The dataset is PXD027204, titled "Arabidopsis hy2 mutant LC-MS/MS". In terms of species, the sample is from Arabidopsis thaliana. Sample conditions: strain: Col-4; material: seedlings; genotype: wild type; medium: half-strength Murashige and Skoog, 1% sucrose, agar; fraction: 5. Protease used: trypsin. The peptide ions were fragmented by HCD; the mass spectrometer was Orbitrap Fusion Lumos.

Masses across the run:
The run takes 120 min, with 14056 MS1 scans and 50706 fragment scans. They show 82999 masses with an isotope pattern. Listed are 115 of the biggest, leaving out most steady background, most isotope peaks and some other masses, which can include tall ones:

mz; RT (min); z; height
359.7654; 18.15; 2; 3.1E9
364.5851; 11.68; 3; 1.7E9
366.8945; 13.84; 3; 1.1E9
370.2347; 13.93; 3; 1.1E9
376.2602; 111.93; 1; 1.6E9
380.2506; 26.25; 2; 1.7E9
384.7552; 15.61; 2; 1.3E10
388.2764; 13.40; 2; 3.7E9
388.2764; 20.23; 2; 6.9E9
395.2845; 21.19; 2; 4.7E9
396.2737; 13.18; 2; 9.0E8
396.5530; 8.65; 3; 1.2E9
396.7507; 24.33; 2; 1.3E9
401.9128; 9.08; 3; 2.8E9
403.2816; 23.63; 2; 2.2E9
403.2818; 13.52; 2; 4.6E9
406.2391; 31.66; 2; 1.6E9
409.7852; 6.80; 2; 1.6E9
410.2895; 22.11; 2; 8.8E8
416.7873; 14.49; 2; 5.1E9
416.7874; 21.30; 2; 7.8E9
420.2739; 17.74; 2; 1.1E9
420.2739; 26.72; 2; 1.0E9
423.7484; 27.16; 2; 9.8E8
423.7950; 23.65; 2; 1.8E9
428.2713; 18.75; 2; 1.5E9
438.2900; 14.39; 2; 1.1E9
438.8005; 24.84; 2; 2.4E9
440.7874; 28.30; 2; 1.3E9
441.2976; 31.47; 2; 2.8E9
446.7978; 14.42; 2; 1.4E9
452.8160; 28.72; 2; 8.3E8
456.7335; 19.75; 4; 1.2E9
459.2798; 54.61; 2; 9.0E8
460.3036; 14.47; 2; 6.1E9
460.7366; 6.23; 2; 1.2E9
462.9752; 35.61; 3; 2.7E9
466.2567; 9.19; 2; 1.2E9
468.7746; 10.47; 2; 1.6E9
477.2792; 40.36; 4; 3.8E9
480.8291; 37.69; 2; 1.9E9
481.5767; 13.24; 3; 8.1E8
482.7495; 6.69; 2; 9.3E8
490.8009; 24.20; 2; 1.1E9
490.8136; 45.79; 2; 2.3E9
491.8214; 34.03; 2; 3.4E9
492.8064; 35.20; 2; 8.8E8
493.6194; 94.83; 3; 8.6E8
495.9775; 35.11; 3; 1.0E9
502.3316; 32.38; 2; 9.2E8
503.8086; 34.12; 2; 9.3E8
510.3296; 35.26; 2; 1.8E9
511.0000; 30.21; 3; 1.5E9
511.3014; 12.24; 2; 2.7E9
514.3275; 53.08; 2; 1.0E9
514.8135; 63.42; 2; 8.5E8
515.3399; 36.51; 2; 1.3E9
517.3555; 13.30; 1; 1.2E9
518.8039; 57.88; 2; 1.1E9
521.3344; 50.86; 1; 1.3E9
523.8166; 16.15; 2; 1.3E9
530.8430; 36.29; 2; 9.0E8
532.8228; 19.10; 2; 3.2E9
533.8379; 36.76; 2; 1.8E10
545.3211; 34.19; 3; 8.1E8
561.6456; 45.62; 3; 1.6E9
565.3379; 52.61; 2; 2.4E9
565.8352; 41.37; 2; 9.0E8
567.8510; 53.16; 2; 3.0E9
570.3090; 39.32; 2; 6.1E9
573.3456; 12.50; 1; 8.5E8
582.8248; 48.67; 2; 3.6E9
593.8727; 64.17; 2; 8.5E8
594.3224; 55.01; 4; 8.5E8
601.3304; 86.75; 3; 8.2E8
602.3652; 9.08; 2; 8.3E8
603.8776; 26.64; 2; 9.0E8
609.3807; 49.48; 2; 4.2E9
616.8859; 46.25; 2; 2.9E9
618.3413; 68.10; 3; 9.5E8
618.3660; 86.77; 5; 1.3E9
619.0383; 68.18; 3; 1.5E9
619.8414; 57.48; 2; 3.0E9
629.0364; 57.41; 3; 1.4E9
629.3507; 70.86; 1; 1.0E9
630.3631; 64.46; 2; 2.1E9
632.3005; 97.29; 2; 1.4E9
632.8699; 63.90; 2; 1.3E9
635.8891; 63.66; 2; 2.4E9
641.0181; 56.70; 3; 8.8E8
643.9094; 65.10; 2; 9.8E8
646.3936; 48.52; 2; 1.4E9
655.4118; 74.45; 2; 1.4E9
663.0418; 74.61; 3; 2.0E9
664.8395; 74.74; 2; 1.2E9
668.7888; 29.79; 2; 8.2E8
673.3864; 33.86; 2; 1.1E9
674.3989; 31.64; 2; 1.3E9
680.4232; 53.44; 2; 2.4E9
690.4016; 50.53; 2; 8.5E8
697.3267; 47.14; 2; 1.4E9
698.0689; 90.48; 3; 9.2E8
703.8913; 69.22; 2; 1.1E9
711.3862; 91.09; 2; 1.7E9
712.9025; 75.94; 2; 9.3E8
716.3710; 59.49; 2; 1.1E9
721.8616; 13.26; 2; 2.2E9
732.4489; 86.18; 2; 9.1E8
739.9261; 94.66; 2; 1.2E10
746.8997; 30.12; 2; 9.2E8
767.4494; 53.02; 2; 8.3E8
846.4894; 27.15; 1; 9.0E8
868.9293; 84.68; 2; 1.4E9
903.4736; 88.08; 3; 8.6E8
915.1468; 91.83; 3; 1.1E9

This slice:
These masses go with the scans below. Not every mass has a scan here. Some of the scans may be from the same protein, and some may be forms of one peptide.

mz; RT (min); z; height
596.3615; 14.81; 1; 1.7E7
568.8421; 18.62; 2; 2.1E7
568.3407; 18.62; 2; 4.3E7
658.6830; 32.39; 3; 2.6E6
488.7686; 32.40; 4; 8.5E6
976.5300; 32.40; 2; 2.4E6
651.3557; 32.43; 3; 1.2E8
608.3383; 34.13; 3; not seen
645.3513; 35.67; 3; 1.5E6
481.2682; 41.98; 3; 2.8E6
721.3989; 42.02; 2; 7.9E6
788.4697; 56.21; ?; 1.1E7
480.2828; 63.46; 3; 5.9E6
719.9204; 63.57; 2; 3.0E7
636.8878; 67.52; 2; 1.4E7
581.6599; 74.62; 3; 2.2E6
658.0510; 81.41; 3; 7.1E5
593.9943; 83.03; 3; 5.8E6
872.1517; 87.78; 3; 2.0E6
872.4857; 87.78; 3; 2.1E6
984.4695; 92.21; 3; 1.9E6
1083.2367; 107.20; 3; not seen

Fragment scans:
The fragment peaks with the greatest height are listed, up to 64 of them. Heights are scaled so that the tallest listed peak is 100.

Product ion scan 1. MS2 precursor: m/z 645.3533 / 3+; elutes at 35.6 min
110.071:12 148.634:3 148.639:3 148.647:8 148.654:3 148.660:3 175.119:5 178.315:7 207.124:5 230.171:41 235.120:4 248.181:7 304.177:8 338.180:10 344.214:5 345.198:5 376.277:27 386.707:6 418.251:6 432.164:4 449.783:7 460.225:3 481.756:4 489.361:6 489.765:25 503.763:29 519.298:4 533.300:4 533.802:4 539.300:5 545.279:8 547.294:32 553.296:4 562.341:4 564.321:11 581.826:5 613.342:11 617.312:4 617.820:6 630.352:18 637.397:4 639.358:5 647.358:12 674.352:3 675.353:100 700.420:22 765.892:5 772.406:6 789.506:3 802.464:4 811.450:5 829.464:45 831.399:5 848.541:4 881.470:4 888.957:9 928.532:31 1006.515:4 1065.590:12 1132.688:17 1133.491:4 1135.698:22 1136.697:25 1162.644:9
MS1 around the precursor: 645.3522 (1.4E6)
Potential peptides:
* (tmt)-STEQPPHVEGD(-h2o)AVK(tmt): very likely
Ions assigned: immonium H (110.071) | internal PH-CO (207.124) | whole tag (230.171) | internal PH (235.120) | y1+ (376.277) | b2+ (418.251) | b7++ (503.763) | a3+ (519.298) | y8++ (533.300) | y8++ 13C (533.802) | b3+ (547.294) | b8++ (553.296) | y9++ (581.826) | b9++ (617.820) | y10++ (630.352) | a4+ (647.358) | b4+ (675.353) | y5+ (700.420) | b5+ (772.406) | y6-H2O+ (811.450) | y6+ (829.464) | y7+ (928.532) | b7+ (1006.515) | y8+ (1065.590) | y9+ (1162.644)

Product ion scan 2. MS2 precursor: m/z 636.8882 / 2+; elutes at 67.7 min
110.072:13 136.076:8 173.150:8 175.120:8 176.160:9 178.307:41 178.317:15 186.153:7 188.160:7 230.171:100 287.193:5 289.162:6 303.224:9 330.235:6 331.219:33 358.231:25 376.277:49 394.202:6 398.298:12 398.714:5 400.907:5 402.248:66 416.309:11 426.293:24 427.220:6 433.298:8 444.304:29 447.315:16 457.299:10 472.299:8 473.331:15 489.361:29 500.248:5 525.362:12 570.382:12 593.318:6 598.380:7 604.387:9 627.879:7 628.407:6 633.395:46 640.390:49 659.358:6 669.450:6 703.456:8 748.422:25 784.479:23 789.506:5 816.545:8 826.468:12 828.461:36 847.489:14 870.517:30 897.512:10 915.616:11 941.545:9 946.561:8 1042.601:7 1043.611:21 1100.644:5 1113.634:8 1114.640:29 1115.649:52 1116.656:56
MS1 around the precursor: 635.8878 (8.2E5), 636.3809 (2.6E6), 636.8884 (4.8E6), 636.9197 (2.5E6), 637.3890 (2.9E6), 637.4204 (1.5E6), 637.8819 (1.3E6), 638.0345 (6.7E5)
Potential peptides:
* (tmt)-PVVDWAK(tmt): near certain
Ions assigned: whole tag (230.171) | y1+ (376.277) | a2+ (398.298) | b2+ (426.293) | y2+ (447.315) | b3+ (525.362) | y3+ (633.395) | b4+ (640.390) | y4+ (748.422) | b5+ (826.468) | y5+ (847.489) | b6+ (897.512) | y6+ (946.561)

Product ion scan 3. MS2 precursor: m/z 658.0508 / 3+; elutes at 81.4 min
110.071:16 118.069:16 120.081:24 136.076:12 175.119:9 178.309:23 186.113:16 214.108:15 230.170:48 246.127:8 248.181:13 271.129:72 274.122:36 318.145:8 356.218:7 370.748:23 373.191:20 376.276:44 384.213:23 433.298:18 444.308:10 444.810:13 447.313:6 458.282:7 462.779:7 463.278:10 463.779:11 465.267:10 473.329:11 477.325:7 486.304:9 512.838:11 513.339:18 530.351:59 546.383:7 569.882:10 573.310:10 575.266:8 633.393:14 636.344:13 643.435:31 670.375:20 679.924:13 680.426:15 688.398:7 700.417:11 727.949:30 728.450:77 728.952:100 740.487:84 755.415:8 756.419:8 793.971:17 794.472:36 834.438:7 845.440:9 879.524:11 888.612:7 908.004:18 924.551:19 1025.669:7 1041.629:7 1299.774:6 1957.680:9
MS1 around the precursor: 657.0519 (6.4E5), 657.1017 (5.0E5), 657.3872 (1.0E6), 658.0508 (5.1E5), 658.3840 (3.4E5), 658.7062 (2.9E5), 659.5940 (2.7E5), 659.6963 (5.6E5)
Compared with scan 2, this peptide measures about 699.37 Da heavier. Recurring here: scan 2's y1+, y2+ and y3+.
Potential peptides:
* (tmt)-DLDTVRPVVDWAK(tmt): very likely
Ions assigned: whole tag (230.170) | y1+ (376.276) | y2+ (447.313) | b2+ (458.282) | b6++ (465.267) | b3+ (573.310) | y3+ (633.393) | b10++ (670.375) | y10++ (700.417) | b5-H2O+ (755.415)

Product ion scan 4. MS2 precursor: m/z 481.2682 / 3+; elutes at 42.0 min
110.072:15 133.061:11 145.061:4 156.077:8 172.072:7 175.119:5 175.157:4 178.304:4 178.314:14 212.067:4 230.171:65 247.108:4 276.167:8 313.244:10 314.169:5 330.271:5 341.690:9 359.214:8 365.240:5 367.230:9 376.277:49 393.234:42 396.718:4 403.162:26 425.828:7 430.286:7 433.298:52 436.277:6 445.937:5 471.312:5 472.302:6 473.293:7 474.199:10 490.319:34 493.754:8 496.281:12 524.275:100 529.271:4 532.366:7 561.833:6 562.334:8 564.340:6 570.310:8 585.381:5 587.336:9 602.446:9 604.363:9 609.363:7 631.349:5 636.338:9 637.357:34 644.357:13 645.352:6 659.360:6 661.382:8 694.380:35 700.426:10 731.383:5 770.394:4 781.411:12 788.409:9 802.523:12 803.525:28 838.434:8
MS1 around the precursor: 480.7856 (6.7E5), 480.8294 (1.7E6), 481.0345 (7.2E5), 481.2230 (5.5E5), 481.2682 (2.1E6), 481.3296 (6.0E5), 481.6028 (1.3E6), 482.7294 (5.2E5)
Potential peptides:
* (tmt)-YMIGSGNNK(tmt): near certain
Ions assigned: internal GS (145.061) | internal GN (172.072) | whole tag (230.171) | a1+ (365.240) | y1+ (376.277) | b1+ (393.234) | y2-NH3+ (473.293) | y2+ (490.319) | a2+ (496.281) | b2+ (524.275) | y3-NH3+ (587.336) | y3+ (604.363) | a3+ (609.363) | b3+ (637.357) | y4-NH3+ (644.357) | y4+ (661.382) | b4+ (694.380) | y5-NH3+ (731.383) | b5+ (781.411) | y6-NH3+ (788.409) | b6+ (838.434)

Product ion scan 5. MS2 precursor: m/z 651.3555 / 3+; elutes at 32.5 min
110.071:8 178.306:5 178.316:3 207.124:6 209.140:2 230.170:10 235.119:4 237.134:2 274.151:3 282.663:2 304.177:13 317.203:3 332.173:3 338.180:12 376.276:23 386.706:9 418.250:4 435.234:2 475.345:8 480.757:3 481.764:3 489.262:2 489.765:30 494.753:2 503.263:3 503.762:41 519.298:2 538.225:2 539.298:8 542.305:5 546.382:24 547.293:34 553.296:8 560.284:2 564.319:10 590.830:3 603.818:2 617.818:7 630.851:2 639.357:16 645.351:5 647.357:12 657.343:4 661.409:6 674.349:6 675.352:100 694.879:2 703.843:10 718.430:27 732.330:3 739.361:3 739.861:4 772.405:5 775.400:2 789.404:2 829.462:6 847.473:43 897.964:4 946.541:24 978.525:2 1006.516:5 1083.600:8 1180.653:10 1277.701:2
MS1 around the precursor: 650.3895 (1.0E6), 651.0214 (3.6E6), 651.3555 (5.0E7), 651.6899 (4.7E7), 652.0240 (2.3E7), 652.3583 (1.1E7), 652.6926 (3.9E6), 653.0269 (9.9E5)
Against scan 1, the neutral mass is about 18.01 Da heavier. The peaks in common include that scan's b3+, b4+, b5+, b7+, b7++, b8++, b9++ and y1+. Shifted by that mass, divided by the ion's charge: scan 1's y5+ to 718.430, y6+ to 847.473, y7+ to 946.541, y8+ to 1083.600, y8++ to 542.305.
Potential peptides:
* (tmt)-STEQPPHVEGDAVK(tmt): near certain
Ions assigned: immonium H (110.071) | internal PH-CO (207.124) | internal HV-CO (209.140) | whole tag (230.170) | internal PH (235.119) | internal HV (237.134) | b1+ (317.203) | internal PPH (332.173) | y1+ (376.276) | b2+ (418.250) | y2+ (475.345) | b7-H2O++ (494.753) | b7++ (503.762) | a3+ (519.298) | y8++ (542.305) | y3+ (546.382) | b3+ (547.293) | b8++ (553.296) | internal PPHVE (560.284) | y9++ (590.830) | b9++ (617.818) | y10++ (639.357) | prec-H2O+++ (645.351) | a4+ (647.357) | b4-H2O+ (657.343) | y4+ (661.409) | b4+ (675.352) | y11-NH3++ (694.879) | b11++ (703.843) | y5+ (718.430) | b12++ (739.361) | b12++ 13C (739.861) | b5+ (772.405) | y6-H2O+ (829.462) | y6+ (847.473) | y7+ (946.541) | a7+ (978.525) | b7+ (1006.516) | y8+ (1083.600) | y9+ (1180.653) | y10+ (1277.701)

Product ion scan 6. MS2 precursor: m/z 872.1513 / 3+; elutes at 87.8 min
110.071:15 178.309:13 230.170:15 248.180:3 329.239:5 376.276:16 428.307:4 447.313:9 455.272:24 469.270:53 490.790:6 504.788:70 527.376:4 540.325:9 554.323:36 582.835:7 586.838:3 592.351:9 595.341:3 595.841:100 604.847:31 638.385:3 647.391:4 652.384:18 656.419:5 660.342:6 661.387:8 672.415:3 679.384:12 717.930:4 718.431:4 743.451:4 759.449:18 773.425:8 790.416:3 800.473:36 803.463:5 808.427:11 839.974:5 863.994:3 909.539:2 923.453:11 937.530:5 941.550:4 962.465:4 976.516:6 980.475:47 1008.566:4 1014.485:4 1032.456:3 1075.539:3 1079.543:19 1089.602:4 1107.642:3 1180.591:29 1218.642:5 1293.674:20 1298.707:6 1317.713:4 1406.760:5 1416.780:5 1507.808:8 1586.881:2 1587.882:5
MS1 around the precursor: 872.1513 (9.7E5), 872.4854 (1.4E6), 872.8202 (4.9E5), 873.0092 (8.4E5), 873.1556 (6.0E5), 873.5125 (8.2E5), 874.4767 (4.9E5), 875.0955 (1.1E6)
Potential peptides:
* (tmt)-ELLSAGHAVTILTVGDESSEK(tmt): near certain
Ions assigned: immonium H (110.071) | whole tag (230.170) | y1+ (376.276) | b7++ (469.270) | b8++ (504.788) | b9++ (554.323) | y3+ (592.351) | b10-H2O++ (595.841) | b10++ (604.847) | b11-H2O++ (652.384) | b11++ (661.387) | b4+ (672.415) | y4+ (679.384) | b12++ (717.930) | b12++ 13C (718.431) | b5+ (743.451) | b13-H2O++ (759.449) | y5-H2O+ (790.416) | b6+ (800.473) | y5+ (808.427) | a7+ (909.539) | y6+ (923.453) | b7+ (937.530) | y7-H2O+ (962.465) | y7+ (980.475) | b8+ (1008.566) | y8+ (1079.543) | b9+ (1107.642) | y9+ (1180.591) | y10+ (1293.674) | y11+ (1406.760) | y12+ (1507.808)
Another precursor seems to contribute: (tmt)-VVVELGDEIDAK(tmt), charge 2, m/z 873.01; its peaks: b2+ (428.307) | y2+ (447.313) | b3+ (527.376) | b4+ (656.419) | b7+ (941.550) | y7+ (976.516) | y8+ (1089.602) | y9+ (1218.642) | b10+ (1298.707) | y10+ (1317.713) | y11+ (1416.780)

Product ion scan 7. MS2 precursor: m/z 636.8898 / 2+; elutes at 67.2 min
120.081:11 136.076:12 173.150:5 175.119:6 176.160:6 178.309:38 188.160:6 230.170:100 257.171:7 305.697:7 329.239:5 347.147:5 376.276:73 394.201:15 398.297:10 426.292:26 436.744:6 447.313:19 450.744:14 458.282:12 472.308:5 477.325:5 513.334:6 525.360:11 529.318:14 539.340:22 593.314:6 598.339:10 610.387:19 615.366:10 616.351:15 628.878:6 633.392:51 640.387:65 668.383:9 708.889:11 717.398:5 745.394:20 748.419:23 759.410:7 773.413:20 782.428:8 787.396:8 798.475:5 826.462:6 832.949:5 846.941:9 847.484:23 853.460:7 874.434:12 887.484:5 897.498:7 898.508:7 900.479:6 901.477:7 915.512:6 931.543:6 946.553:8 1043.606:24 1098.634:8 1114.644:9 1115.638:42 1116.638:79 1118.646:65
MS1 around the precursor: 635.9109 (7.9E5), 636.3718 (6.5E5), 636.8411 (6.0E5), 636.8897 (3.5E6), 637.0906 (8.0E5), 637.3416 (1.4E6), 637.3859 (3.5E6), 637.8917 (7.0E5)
The same precursor as scan 2. Shared peaks include scan 2's b5+, b6+, y1+, y2+, y3+, y4+, y5+ and y6+.
Potential peptides:
* (tmt)-PVVDWAK(tmt): near certain
Ions assigned: whole tag (230.170) | y1+ (376.276) | a2+ (398.297) | b2+ (426.292) | y2+ (447.313) | b3+ (525.360) | y3+ (633.392) | b4+ (640.387) | y4+ (748.419) | a5+ (798.475) | b5+ (826.462) | y5+ (847.484) | b6+ (897.498) | b6+ 13C (898.508) | y6+ (946.553)

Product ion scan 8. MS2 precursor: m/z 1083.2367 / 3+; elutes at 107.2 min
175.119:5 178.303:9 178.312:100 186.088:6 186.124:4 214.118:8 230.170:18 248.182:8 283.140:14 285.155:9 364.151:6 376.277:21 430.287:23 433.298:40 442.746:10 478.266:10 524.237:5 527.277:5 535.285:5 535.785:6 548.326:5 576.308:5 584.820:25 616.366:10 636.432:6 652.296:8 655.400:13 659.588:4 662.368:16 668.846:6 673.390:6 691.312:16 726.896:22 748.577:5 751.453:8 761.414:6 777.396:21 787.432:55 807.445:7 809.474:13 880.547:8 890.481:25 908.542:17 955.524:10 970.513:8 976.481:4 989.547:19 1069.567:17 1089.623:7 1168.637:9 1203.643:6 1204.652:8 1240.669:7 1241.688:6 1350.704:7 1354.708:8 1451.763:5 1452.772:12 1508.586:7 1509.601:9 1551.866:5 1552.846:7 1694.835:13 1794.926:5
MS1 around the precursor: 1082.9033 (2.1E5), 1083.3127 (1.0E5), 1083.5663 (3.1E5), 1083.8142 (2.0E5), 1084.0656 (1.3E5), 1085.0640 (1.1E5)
Potential peptides:
* (tmt)-TVWGNPANVANVVGGETFDVVLDNN(deam)GK(tmt) selected as M+2: very likely
Ions assigned: internal AN (186.088) | internal NV-CO (186.124) | internal NV (214.118) | whole tag (230.170) | internal NPA (283.140) | internal ANV (285.155) | internal TFD (364.151) | y1+ (376.277) | b2+ (430.287) | y2+ (433.298) | y3+ (548.326) | b3+ (616.366) | y4+ (662.368) | b4+ (673.390) | y5+ (777.396) | b5+ (787.432) | y6+ (890.481) | b7+ (955.524) | y7+ (989.547) | b8+ (1069.567) | b9+ (1168.637) | y9+ (1203.643) | y9+ 13C (1204.652) | y10+ (1350.704) | y11+ (1451.763) | b12+ (1452.772) | b13+ (1551.866) | y14+ (1694.835) | b16+ (1794.926)

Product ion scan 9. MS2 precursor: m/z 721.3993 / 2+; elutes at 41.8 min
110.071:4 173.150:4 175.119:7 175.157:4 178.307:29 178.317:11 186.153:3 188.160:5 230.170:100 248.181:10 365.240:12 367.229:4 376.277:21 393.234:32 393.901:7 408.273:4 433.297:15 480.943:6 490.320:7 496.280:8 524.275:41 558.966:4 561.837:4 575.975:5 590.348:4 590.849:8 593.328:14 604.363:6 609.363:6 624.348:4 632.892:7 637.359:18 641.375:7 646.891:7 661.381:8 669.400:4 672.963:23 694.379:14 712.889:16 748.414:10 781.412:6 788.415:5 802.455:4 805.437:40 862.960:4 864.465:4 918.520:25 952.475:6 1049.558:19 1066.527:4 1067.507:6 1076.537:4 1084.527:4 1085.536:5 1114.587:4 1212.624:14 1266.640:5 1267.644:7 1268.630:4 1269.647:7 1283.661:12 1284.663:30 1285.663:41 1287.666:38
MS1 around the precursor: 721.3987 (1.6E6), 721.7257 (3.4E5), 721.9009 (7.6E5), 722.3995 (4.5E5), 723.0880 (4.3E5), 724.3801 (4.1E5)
Same neutral mass as scan 4, in a different charge state and at about the same time. Shared peaks include scan 4's b2+, b3+, b4+, b5+, y1+, y2+, y3+ and y4+.
Potential peptides:
* (tmt)-YMIGSGNNK(tmt): near certain
Ions assigned: whole tag (230.170) | a1+ (365.240) | y1+ (376.277) | b1+ (393.234) | y2+ (490.320) | a2+ (496.280) | b2+ (524.275) | y3+ (604.363) | a3+ (609.363) | b3+ (637.359) | y4+ (661.381) | b4+ (694.379) | prec-NH3++ (712.889) | y5+ (748.414) | b5+ (781.412) | y6-NH3+ (788.415) | y6+ (805.437) | y7+ (918.520) | b7+ (952.475) | y8+ (1049.558) | b8+ (1066.527)

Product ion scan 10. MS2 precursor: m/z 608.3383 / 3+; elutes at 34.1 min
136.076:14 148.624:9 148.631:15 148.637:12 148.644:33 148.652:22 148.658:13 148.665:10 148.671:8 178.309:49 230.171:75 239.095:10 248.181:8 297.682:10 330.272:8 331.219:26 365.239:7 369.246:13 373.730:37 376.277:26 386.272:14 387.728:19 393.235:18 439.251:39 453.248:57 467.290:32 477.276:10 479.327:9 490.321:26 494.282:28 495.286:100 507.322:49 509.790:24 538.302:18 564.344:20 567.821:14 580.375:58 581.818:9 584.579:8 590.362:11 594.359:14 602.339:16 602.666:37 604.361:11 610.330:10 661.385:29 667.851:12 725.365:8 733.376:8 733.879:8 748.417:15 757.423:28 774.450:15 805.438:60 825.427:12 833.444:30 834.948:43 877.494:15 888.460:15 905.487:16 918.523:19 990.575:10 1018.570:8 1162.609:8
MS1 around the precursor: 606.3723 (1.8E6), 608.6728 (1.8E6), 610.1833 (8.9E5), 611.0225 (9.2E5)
Relative to scan 9, the neutral mass is about 381.21 Da heavier. Shared peaks include that scan's y1+, y2+, y3+, y4+, y5+, y6+ and y7+. Moved by the same mass: scan 9's b1+ to 774.450 (b4+ here), b2+ to 905.487 (b5+ here), b3+ to 1018.570 (b6+ here).
Potential peptides:
* (tmt)-RPQYMIGSGNNK(tmt): near certain
Ions assigned: immonium Y (136.076) | whole tag (230.171) | b3-NH3++ (297.682) | y1+ (376.277) | b1+ (386.272) | b4++ (387.728) | b5++ (453.248) | y2+ (490.321) | b6++ (509.790) | b7++ (538.302) | b8++ (581.818) | b3-NH3+ (594.359) | prec-H2O+++ (602.339) | prec-NH3+++ (602.666) | y3+ (604.361) | b9++ (610.330) | y4+ (661.385) | y5+ (748.417) | b4-NH3+ (757.423) | b4+ (774.450) | y6+ (805.438) | a5+ (877.494) | b5-NH3+ (888.460) | b5+ (905.487) | y7+ (918.523) | a6+ (990.575) | b6+ (1018.570)

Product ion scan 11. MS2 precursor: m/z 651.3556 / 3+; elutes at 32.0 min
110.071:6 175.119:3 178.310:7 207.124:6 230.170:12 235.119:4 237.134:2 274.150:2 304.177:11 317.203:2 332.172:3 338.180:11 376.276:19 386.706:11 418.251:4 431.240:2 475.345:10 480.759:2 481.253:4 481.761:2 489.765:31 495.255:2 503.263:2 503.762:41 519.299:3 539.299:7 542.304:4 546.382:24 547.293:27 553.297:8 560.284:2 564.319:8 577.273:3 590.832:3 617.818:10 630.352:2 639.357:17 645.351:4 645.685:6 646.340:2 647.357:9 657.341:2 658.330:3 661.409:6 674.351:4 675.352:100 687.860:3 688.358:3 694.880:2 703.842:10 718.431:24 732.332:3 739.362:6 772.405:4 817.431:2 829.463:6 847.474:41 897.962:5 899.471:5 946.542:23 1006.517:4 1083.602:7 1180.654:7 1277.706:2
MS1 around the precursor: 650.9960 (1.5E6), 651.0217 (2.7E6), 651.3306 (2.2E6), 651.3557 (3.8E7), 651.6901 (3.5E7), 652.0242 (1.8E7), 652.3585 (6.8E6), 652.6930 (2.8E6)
The same precursor as scan 5. The peaks in common include scan 5's y6+, y7+, y8+, y8++, y9+, y9++, y10+ and y10++.
Potential peptides:
* (tmt)-STEQPPHVEGDAVK(tmt): near certain
Ions assigned: immonium H (110.071) | internal PH-CO (207.124) | whole tag (230.170) | internal PH (235.119) | internal HV (237.134) | b1+ (317.203) | internal PPH (332.172) | y1+ (376.276) | b2+ (418.251) | internal PPHV (431.240) | y2+ (475.345) | b7++ (503.762) | a3+ (519.299) | y8++ (542.304) | y3+ (546.382) | b3+ (547.293) | b8++ (553.297) | internal PPHVE (560.284) | y9++ (590.832) | b9++ (617.818) | y10-H2O++ (630.352) | y10++ (639.357) | prec-H2O+++ (645.351) | prec-NH3+++ (645.685) | a4+ (647.357) | b4-H2O+ (657.341) | b4-NH3+ (658.330) | y4+ (661.409) | b4+ (675.352) | y11-NH3++ (694.880) | b11++ (703.842) | y5+ (718.431) | b12++ (739.362) | b5+ (772.405) | y6-H2O+ (829.463) | y6+ (847.474) | y7+ (946.542) | b7+ (1006.517) | y8+ (1083.602) | y9+ (1180.654) | y10+ (1277.706)

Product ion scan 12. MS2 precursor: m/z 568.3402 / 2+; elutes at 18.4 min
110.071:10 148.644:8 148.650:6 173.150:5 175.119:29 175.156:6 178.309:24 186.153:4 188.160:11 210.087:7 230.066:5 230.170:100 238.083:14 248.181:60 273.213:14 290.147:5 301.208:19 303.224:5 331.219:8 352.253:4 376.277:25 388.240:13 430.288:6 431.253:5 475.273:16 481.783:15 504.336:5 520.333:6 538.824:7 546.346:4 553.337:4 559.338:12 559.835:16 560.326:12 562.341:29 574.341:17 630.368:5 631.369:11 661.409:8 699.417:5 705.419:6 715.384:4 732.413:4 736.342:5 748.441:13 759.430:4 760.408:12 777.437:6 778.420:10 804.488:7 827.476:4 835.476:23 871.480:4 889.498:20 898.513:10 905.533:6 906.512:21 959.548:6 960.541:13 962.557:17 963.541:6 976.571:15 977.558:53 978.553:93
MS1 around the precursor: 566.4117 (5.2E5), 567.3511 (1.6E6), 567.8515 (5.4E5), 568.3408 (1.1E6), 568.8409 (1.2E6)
Potential peptides:
* (tmt)-ASSVGEK(tmt): near certain
Ions assigned: whole tag (230.170) | a1+ (273.213) | b1+ (301.208) | y1+ (376.277) | b2+ (388.240) | b3+ (475.273) | a4+ (546.346) | prec-H2O++ (559.338) | prec-H2O++ 13C (559.835) | y3+ (562.341) | b4+ (574.341) | b5+ (631.369) | y4+ (661.409) | a6+ (732.413) | y5+ (748.441) | b6+ (760.408) | y6+ (835.476)

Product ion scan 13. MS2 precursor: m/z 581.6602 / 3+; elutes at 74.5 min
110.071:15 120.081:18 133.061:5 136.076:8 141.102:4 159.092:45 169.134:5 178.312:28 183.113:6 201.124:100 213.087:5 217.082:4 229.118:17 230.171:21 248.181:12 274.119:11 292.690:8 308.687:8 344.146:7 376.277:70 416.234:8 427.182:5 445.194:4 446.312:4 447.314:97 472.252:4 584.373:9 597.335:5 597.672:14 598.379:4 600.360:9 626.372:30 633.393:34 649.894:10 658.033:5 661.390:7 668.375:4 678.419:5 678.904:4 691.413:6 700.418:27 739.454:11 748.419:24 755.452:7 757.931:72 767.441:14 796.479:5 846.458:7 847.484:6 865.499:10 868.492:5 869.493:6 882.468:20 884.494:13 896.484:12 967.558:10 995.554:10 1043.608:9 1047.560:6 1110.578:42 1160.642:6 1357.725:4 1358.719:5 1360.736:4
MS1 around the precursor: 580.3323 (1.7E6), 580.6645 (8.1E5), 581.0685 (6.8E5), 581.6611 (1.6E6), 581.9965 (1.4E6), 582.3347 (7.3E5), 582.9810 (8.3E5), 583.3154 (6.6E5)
Compared with scan 3, this peptide measures about 229.17 Da lighter. Recurring here: that scan's y1+, y2+, y3+ and y10++. Shifted by that mass: that scan's b3+ to 344.146.
Potential peptides:
* DLDTVRPVVDWAK(tmt): near certain
Ions assigned: immonium W (159.092) | a2+ (201.124) | internal DT (217.082) | b2+ (229.118) | whole tag (230.171) | y3-NH3++ (308.687) | b3+ (344.146) | y1+ (376.277) | b4-H2O+ (427.182) | b4+ (445.194) | y2+ (447.314) | internal DTVR (472.252) | y8++ (600.360) | y3+ (633.393) | y9++ (649.894) | y10-H2O++ (691.413) | y10++ (700.418) | y4+ (748.419) | y11++ (757.931) | y5+ (847.484) | a8+ (868.492) | b8+ (896.484) | a9+ (967.558) | b9+ (995.554) | y7+ (1043.608) | b10+ (1110.578)

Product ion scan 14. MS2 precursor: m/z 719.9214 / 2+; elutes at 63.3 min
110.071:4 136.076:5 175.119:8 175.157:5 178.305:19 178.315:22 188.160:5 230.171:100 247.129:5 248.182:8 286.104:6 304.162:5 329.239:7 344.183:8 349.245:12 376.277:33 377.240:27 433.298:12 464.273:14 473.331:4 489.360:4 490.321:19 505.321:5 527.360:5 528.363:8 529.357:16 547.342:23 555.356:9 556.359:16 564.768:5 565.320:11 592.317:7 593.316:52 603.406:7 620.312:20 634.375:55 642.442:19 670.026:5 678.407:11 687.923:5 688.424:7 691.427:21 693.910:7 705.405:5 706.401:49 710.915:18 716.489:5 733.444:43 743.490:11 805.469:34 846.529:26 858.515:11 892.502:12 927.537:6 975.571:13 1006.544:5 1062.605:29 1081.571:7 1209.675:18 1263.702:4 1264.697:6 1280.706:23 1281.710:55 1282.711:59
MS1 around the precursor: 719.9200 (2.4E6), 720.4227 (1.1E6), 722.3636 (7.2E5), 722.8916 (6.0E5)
Potential peptides:
* (tmt)-FSEIVSGGGK(tmt): near certain
Ions assigned: whole tag (230.171) | a1+ (349.245) | y1+ (376.277) | b1+ (377.240) | y2+ (433.298) | b2+ (464.273) | y3+ (490.321) | y4+ (547.342) | a3+ (565.320) | b3+ (593.316) | y5+ (634.375) | a4+ (678.407) | b4+ (706.401) | prec-H2O++ (710.915) | y6+ (733.444) | b5+ (805.469) | y7+ (846.529) | b6+ (892.502) | y8+ (975.571) | b8+ (1006.544) | y9+ (1062.605)

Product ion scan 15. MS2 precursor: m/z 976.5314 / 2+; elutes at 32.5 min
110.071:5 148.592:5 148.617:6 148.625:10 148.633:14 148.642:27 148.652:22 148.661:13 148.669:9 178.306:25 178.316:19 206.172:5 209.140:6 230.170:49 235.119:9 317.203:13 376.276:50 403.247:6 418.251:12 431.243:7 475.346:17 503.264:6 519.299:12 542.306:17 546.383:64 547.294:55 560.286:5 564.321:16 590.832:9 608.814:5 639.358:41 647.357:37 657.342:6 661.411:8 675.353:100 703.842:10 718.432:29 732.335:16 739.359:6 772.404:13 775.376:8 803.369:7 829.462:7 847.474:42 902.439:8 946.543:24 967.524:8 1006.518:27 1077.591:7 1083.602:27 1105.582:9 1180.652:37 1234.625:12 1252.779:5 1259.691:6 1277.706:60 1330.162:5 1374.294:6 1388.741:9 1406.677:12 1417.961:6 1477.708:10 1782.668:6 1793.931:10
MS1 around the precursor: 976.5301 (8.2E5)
The same neutral mass as scan 11, in a different charge state. Recurring here: scan 11's y6+, y7+, y8+, y8++, y9+, y9++, y10+ and y10++.
Potential peptides:
* (tmt)-STEQPPHVEGDAVK(tmt): near certain
Ions assigned: immonium H (110.071) | whole tag (230.170) | internal PH (235.119) | b1+ (317.203) | y1+ (376.276) | b2+ (418.251) | internal PPHV (431.243) | y2+ (475.346) | a3+ (519.299) | y8++ (542.306) | y3+ (546.383) | b3+ (547.294) | internal PPHVE (560.286) | y9++ (590.832) | b9-H2O++ (608.814) | y10++ (639.358) | a4+ (647.357) | b4-H2O+ (657.342) | y4+ (661.411) | b4+ (675.353) | b11++ (703.842) | y5+ (718.432) | b12++ (739.359) | b5+ (772.404) | y6-H2O+ (829.462) | y6+ (847.474) | y7+ (946.543) | prec-H2O++ (967.524) | b7+ (1006.518) | a8+ (1077.591) | y8+ (1083.602) | b8+ (1105.582) | y9+ (1180.652) | b9+ (1234.625) | y10-H2O+ (1259.691) | y10+ (1277.706) | y11-NH3+ (1388.741) | b11+ (1406.677) | b12+ (1477.708)

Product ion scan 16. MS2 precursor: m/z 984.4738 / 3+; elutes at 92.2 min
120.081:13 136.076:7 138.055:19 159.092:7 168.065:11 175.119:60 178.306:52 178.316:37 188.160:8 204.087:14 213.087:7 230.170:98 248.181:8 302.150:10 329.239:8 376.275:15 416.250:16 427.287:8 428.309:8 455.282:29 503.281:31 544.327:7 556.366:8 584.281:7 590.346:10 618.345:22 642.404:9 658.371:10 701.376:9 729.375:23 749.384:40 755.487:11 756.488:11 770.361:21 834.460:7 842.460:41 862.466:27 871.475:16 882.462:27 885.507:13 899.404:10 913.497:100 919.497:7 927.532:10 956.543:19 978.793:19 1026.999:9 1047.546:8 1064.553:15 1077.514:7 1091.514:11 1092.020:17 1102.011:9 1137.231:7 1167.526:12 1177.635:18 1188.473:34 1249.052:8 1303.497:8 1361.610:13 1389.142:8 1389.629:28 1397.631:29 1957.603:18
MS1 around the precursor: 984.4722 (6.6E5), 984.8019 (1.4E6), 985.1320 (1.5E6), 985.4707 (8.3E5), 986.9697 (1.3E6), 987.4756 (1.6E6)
Potential peptides:
* (tmt)-PQYMIGSGNNK(tmt)DC(cam)EEWFFDR: very likely
Ions assigned: immonium F (120.081) | immonium Y (136.076) | immonium W (159.092) | y1+ (175.119) | whole tag (230.170) | a2+ (427.287) | b2+ (455.282) | y4+ (584.281) | a3+ (590.346) | b3+ (618.345) | internal NNK(tmt)D (701.376) | b4+ (749.384) | y5+ (770.361) | b5+ (862.466) | b12++ (882.462) | y6+ (899.404) | b6+ (919.497) | prec-NH3+++ (978.793) | b14++ (1026.999) | b15++ (1091.514) | b15++ 13C (1092.020) | y16++ (1102.011) | y17++ (1167.526) | y8+ (1188.473) | y18++ (1249.052) | y9+ (1303.497) | b19++ (1389.142)

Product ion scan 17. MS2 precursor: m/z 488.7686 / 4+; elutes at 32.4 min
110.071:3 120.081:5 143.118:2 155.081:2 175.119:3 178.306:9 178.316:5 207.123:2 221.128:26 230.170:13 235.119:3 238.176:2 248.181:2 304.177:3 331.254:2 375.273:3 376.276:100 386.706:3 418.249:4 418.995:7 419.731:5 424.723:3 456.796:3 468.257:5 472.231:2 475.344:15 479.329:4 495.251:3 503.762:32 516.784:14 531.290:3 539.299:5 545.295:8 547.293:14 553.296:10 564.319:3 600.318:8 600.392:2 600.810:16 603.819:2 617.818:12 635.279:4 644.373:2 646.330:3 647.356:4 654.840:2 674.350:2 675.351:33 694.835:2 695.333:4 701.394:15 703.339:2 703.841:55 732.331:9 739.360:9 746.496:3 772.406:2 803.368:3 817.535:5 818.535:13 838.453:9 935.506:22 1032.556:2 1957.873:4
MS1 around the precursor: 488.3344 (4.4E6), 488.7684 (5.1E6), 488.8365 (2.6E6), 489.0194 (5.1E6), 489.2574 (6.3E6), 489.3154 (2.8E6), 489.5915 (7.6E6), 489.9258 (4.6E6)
Same neutral mass as scan 11, in a different charge state and at about the same time. Shared peaks include scan 11's b5+, b7++, b8++, b9++, b11++, b12++, y1+ and y2+.
Potential peptides:
* (tmt)-STEQPPHVEGDAVK(tmt): near certain
Ions assigned: immonium H (110.071) | internal PH-CO (207.123) | whole tag (230.170) | internal PH (235.119) | y2++ (238.176) | y1+ (376.276) | b2+ (418.249) | y2+ (475.344) | b7-NH3++ (495.251) | b7++ (503.762) | b3+ (547.293) | b8++ (553.296) | b9++ (617.818) | internal PHVEGD (635.279) | b10++ (646.330) | a4+ (647.356) | b4+ (675.351) | b11-H2O++ (694.835) | b11-NH3++ (695.333) | b11++ (703.841) | b12++ (739.360) | b5+ (772.406)

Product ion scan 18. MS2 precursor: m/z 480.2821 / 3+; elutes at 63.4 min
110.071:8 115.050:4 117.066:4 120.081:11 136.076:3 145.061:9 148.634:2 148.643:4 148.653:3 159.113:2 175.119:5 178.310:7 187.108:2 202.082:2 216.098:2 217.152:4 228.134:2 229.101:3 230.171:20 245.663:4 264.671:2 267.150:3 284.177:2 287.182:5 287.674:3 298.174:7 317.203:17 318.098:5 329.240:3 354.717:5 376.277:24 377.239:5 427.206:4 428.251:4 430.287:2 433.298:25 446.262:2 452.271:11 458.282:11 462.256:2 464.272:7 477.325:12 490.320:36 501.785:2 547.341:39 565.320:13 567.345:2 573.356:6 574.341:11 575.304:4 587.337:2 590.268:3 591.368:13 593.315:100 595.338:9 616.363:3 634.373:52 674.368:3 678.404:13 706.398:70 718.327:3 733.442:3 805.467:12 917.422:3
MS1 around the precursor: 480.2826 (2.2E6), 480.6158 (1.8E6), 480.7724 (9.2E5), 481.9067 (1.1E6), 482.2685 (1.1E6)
Same neutral mass as scan 14, in a different charge state and at about the same time. The peaks in common include scan 14's b4+, b5+, y1+, y2+, y3+, y4+, y5+ and y6+.
Potential peptides:
* (tmt)-FSEIVSGGGK(tmt): near certain
Ions assigned: internal GG (115.050) | internal SG-CO (117.066) | immonium F (120.081) | internal SG (145.061) | internal VS-CO (159.113) | internal VS (187.108) | internal SGG (202.082) | y2++ (217.152) | whole tag (230.171) | y3++ (245.663) | y1+ (376.277) | b1+ (377.239) | y2+ (433.298) | b2-H2O+ (446.262) | b2+ (464.272) | y3+ (490.320) | y4+ (547.341) | a3+ (565.320) | b3-H2O+ (575.304) | b3+ (593.315) | y5-H2O+ (616.363) | y5+ (634.373) | a4+ (678.404) | b4+ (706.398) | y6+ (733.442) | b5+ (805.467)

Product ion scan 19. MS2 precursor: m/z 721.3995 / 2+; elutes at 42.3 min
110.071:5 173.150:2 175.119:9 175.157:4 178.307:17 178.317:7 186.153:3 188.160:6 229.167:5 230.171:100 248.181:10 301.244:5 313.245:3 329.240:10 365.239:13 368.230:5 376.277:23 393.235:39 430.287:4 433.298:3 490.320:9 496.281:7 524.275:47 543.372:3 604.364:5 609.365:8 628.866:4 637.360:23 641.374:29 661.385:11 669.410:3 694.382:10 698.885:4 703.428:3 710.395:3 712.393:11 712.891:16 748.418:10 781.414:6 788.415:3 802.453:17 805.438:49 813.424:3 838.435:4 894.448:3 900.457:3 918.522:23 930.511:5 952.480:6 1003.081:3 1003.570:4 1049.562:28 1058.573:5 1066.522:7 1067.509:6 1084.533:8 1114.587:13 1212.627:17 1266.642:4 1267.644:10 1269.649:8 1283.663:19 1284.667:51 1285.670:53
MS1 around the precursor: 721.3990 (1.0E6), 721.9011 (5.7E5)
Same precursor as scan 9. The peaks in common include that scan's y1+, y2+, y3+, y4+, y5+, y6+, y7+ and y8+.
Potential peptides:
* (tmt)-YMIGSGNNK(tmt): near certain
Ions assigned: whole tag (230.171) | a1+ (365.239) | y1+ (376.277) | b1+ (393.235) | y2+ (490.320) | a2+ (496.281) | b2+ (524.275) | y3+ (604.364) | a3+ (609.365) | b3+ (637.360) | y4+ (661.385) | b4+ (694.382) | prec-H2O++ (712.393) | prec-NH3++ (712.891) | y5+ (748.418) | b5+ (781.414) | y6-NH3+ (788.415) | y6+ (805.438) | b6+ (838.435) | y7+ (918.522) | b7+ (952.480) | y8+ (1049.562) | b8+ (1066.522)

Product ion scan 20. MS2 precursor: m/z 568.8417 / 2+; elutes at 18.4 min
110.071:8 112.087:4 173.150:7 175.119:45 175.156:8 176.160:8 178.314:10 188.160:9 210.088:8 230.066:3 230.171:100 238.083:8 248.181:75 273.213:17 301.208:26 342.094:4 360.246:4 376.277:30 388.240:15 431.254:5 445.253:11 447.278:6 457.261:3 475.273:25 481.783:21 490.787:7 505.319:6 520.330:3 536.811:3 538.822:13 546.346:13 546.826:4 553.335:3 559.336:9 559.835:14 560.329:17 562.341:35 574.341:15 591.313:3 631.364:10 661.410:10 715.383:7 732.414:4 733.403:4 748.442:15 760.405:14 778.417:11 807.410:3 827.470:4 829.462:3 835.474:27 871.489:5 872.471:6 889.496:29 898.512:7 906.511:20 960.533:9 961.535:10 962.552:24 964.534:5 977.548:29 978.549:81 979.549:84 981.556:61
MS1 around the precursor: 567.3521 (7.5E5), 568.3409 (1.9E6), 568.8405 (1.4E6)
Potential peptides:
* (tmt)-ASSVGEK(tmt) selected as M+1: near certain
Ions assigned: whole tag (230.171) | a1+ (273.213) | b1+ (301.208) | a2+ (360.246) | y1+ (376.277) | b2+ (388.240) | a3+ (447.278) | b3-H2O+ (457.261) | b3+ (475.273) | y2+ (505.319) | a4+ (546.346) | prec-H2O++ (559.336) | prec-H2O++ 13C (559.835) | y3+ (562.341) | b4+ (574.341) | b5+ (631.364) | y4+ (661.410) | a6+ (732.414) | y5+ (748.442) | b6+ (760.405) | y6+ (835.474)

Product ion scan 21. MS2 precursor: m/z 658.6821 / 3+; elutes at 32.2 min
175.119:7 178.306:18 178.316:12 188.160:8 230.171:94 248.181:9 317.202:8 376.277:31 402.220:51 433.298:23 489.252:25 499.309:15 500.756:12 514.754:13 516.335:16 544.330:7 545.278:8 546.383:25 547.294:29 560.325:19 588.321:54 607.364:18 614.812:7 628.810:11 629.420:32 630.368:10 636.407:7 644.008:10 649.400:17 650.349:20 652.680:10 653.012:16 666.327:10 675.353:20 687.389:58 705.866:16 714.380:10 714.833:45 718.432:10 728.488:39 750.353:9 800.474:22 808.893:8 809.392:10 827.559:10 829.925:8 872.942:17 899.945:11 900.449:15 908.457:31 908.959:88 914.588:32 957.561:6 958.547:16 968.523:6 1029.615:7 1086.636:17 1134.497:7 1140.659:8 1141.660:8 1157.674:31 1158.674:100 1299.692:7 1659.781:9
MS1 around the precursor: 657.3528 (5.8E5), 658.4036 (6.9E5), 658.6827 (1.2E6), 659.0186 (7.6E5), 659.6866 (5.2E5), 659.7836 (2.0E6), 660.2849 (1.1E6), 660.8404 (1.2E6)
Relative to scan 15, this peptide measures about 21.98 Da heavier. Recurring here: scan 15's b1+, b3+, b4+, y1+, y3+ and y5+. Moved by the same mass, divided by the ion's charge: that scan's b11++ to 714.833, b12++ to 750.353, y7+ to 968.523, y10+ to 1299.692, y10++ to 650.349.
Potential peptides:
* (tmt)-STEQPPHVEGDAVK(tmt) and a sodium ion in place of a proton (+21.982 Da), position not fixed by the fragments: very likely
Ions assigned: whole tag (230.171) | b1+ (317.202) | y1+ (376.277) | y3+ (546.383) | b3+ (547.294) | b9++ (628.810) | y10++ (650.349) | prec-H2O+++ (652.680) | prec-NH3+++ (653.012) | b4+ (675.353) | y11-NH3++ (705.866) | y11++ (714.380) | b11++ (714.833) | y5+ (718.432) | b12++ (750.353) | y7+ (968.523) | y10+ (1299.692)

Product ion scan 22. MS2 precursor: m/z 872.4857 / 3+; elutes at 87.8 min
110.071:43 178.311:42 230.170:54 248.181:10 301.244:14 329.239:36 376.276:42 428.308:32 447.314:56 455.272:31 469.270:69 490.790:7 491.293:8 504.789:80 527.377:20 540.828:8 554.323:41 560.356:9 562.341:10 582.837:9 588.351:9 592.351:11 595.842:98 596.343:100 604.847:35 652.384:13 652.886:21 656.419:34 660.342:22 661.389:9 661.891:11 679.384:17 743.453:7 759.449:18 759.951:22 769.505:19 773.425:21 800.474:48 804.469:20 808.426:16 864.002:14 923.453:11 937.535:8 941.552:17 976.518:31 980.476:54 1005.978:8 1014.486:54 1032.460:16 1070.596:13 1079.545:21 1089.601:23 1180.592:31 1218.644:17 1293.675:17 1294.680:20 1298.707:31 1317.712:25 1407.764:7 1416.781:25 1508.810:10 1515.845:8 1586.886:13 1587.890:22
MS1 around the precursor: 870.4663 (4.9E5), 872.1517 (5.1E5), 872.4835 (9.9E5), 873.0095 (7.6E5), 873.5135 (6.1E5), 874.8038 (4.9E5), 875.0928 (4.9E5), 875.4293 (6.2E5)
Potential peptides:
* (tmt)-ELLSAGHAVTILTVGDESSEK(tmt) selected as M+1: near certain
Ions assigned: immonium H (110.071) | whole tag (230.170) | y1+ (376.276) | b7++ (469.270) | b8++ (504.789) | b9++ (554.323) | y3+ (592.351) | b10-H2O++ (595.842) | b10-H2O++ 13C (596.343) | b10++ (604.847) | b11-H2O++ (652.384) | b11-H2O++ 13C (652.886) | b11++ (661.389) | b11++ 13C (661.891) | y4+ (679.384) | b5+ (743.453) | b13-H2O++ (759.449) | b13-H2O++ 13C (759.951) | b6+ (800.474) | y5+ (808.426) | y6+ (923.453) | b7+ (937.535) | y7+ (980.476) | y8+ (1079.545) | y9+ (1180.592) | y10+ (1293.675) | y10+ 13C (1294.680)

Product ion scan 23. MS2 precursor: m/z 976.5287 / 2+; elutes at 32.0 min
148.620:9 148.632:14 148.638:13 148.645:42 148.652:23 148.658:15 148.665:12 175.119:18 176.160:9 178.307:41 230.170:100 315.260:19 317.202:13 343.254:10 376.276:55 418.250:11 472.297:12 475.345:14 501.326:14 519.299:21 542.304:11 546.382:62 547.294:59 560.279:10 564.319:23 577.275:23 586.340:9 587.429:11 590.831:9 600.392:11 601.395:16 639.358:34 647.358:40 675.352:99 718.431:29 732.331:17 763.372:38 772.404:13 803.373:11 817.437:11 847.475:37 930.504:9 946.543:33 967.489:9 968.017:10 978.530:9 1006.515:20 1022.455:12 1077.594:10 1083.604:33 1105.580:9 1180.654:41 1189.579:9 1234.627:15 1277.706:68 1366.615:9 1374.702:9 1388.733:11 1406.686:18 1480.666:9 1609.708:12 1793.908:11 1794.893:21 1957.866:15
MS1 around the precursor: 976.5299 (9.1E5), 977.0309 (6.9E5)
The same neutral mass as scan 5, in a different charge state. The peaks in common include that scan's y6+, y7+, y8+, y8++, y9+, y9++, y10+ and y10++.
Potential peptides:
* (tmt)-STEQPPHVEGDAVK(tmt): near certain
Ions assigned: whole tag (230.170) | b1+ (317.202) | y1+ (376.276) | b2+ (418.250) | y2+ (475.345) | a3+ (519.299) | y8++ (542.304) | y3+ (546.382) | b3+ (547.294) | y9++ (590.831) | y10++ (639.358) | a4+ (647.358) | b4+ (675.352) | y5+ (718.431) | b5+ (772.404) | y6+ (847.475) | y7+ (946.543) | prec-NH3++ (968.017) | b7+ (1006.515) | a8+ (1077.594) | y8+ (1083.604) | b8+ (1105.580) | y9+ (1180.654) | b9+ (1234.627) | y10+ (1277.706) | y11-NH3+ (1388.733) | b11+ (1406.686)

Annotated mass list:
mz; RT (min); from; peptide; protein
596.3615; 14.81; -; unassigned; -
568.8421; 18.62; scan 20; (tmt)-ASSVGEK(tmt) selected as M+1; CSP41A (or a close relative)
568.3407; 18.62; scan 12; (tmt)-ASSVGEK(tmt); CSP41A (or a close relative)
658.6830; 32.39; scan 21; (tmt)-STEQPPHVEGDAVK(tmt) + a sodium ion in place of a proton (+21.982 Da) (site open); CSP41A
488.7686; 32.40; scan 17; (tmt)-STEQPPHVEGDAVK(tmt); CSP41A
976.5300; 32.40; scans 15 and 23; (tmt)-STEQPPHVEGDAVK(tmt); CSP41A
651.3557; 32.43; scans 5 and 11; (tmt)-STEQPPHVEGDAVK(tmt); CSP41A
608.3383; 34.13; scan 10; (tmt)-RPQYMIGSGNNK(tmt); CSP41A
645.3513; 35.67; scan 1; (tmt)-STEQPPHVEGD(-h2o)AVK(tmt); CSP41A
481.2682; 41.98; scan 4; (tmt)-YMIGSGNNK(tmt); CSP41A
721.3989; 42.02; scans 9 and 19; (tmt)-YMIGSGNNK(tmt); CSP41A
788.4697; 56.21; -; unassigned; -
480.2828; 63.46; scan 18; (tmt)-FSEIVSGGGK(tmt); CSP41A
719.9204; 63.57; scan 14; (tmt)-FSEIVSGGGK(tmt); CSP41A
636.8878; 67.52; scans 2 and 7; (tmt)-PVVDWAK(tmt); CSP41A
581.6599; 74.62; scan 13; DLDTVRPVVDWAK(tmt); CSP41A
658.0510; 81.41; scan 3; (tmt)-DLDTVRPVVDWAK(tmt); CSP41A
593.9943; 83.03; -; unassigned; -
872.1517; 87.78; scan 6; (tmt)-ELLSAGHAVTILTVGDESSEK(tmt); CSP41A
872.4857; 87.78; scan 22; (tmt)-ELLSAGHAVTILTVGDESSEK(tmt) selected as M+1; CSP41A
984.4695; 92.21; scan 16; (tmt)-PQYMIGSGNNK(tmt)DC(cam)EEWFFDR; CSP41A
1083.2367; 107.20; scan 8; (tmt)-TVWGNPANVANVVGGETFDVVLDNN(deam)GK(tmt) selected as M+2; CSP41A

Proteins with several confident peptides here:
- Scans 1, 2, 3, 4, 5, 6, 7, 8, 9, 10, 11, 12, 13, 14, 15, 16, 17, 18, 19, 20, 21, 22 and 23: 10 peptides of Chloroplast stem-loop binding protein of 41 kDa a, chloroplastic (CSP41A, Q9LYA9). These scans cover residues 73-79, 102-122, 131-180, 198-211 and 234-254 of its 406 residues. 1 of the peptides could also come from a close relative.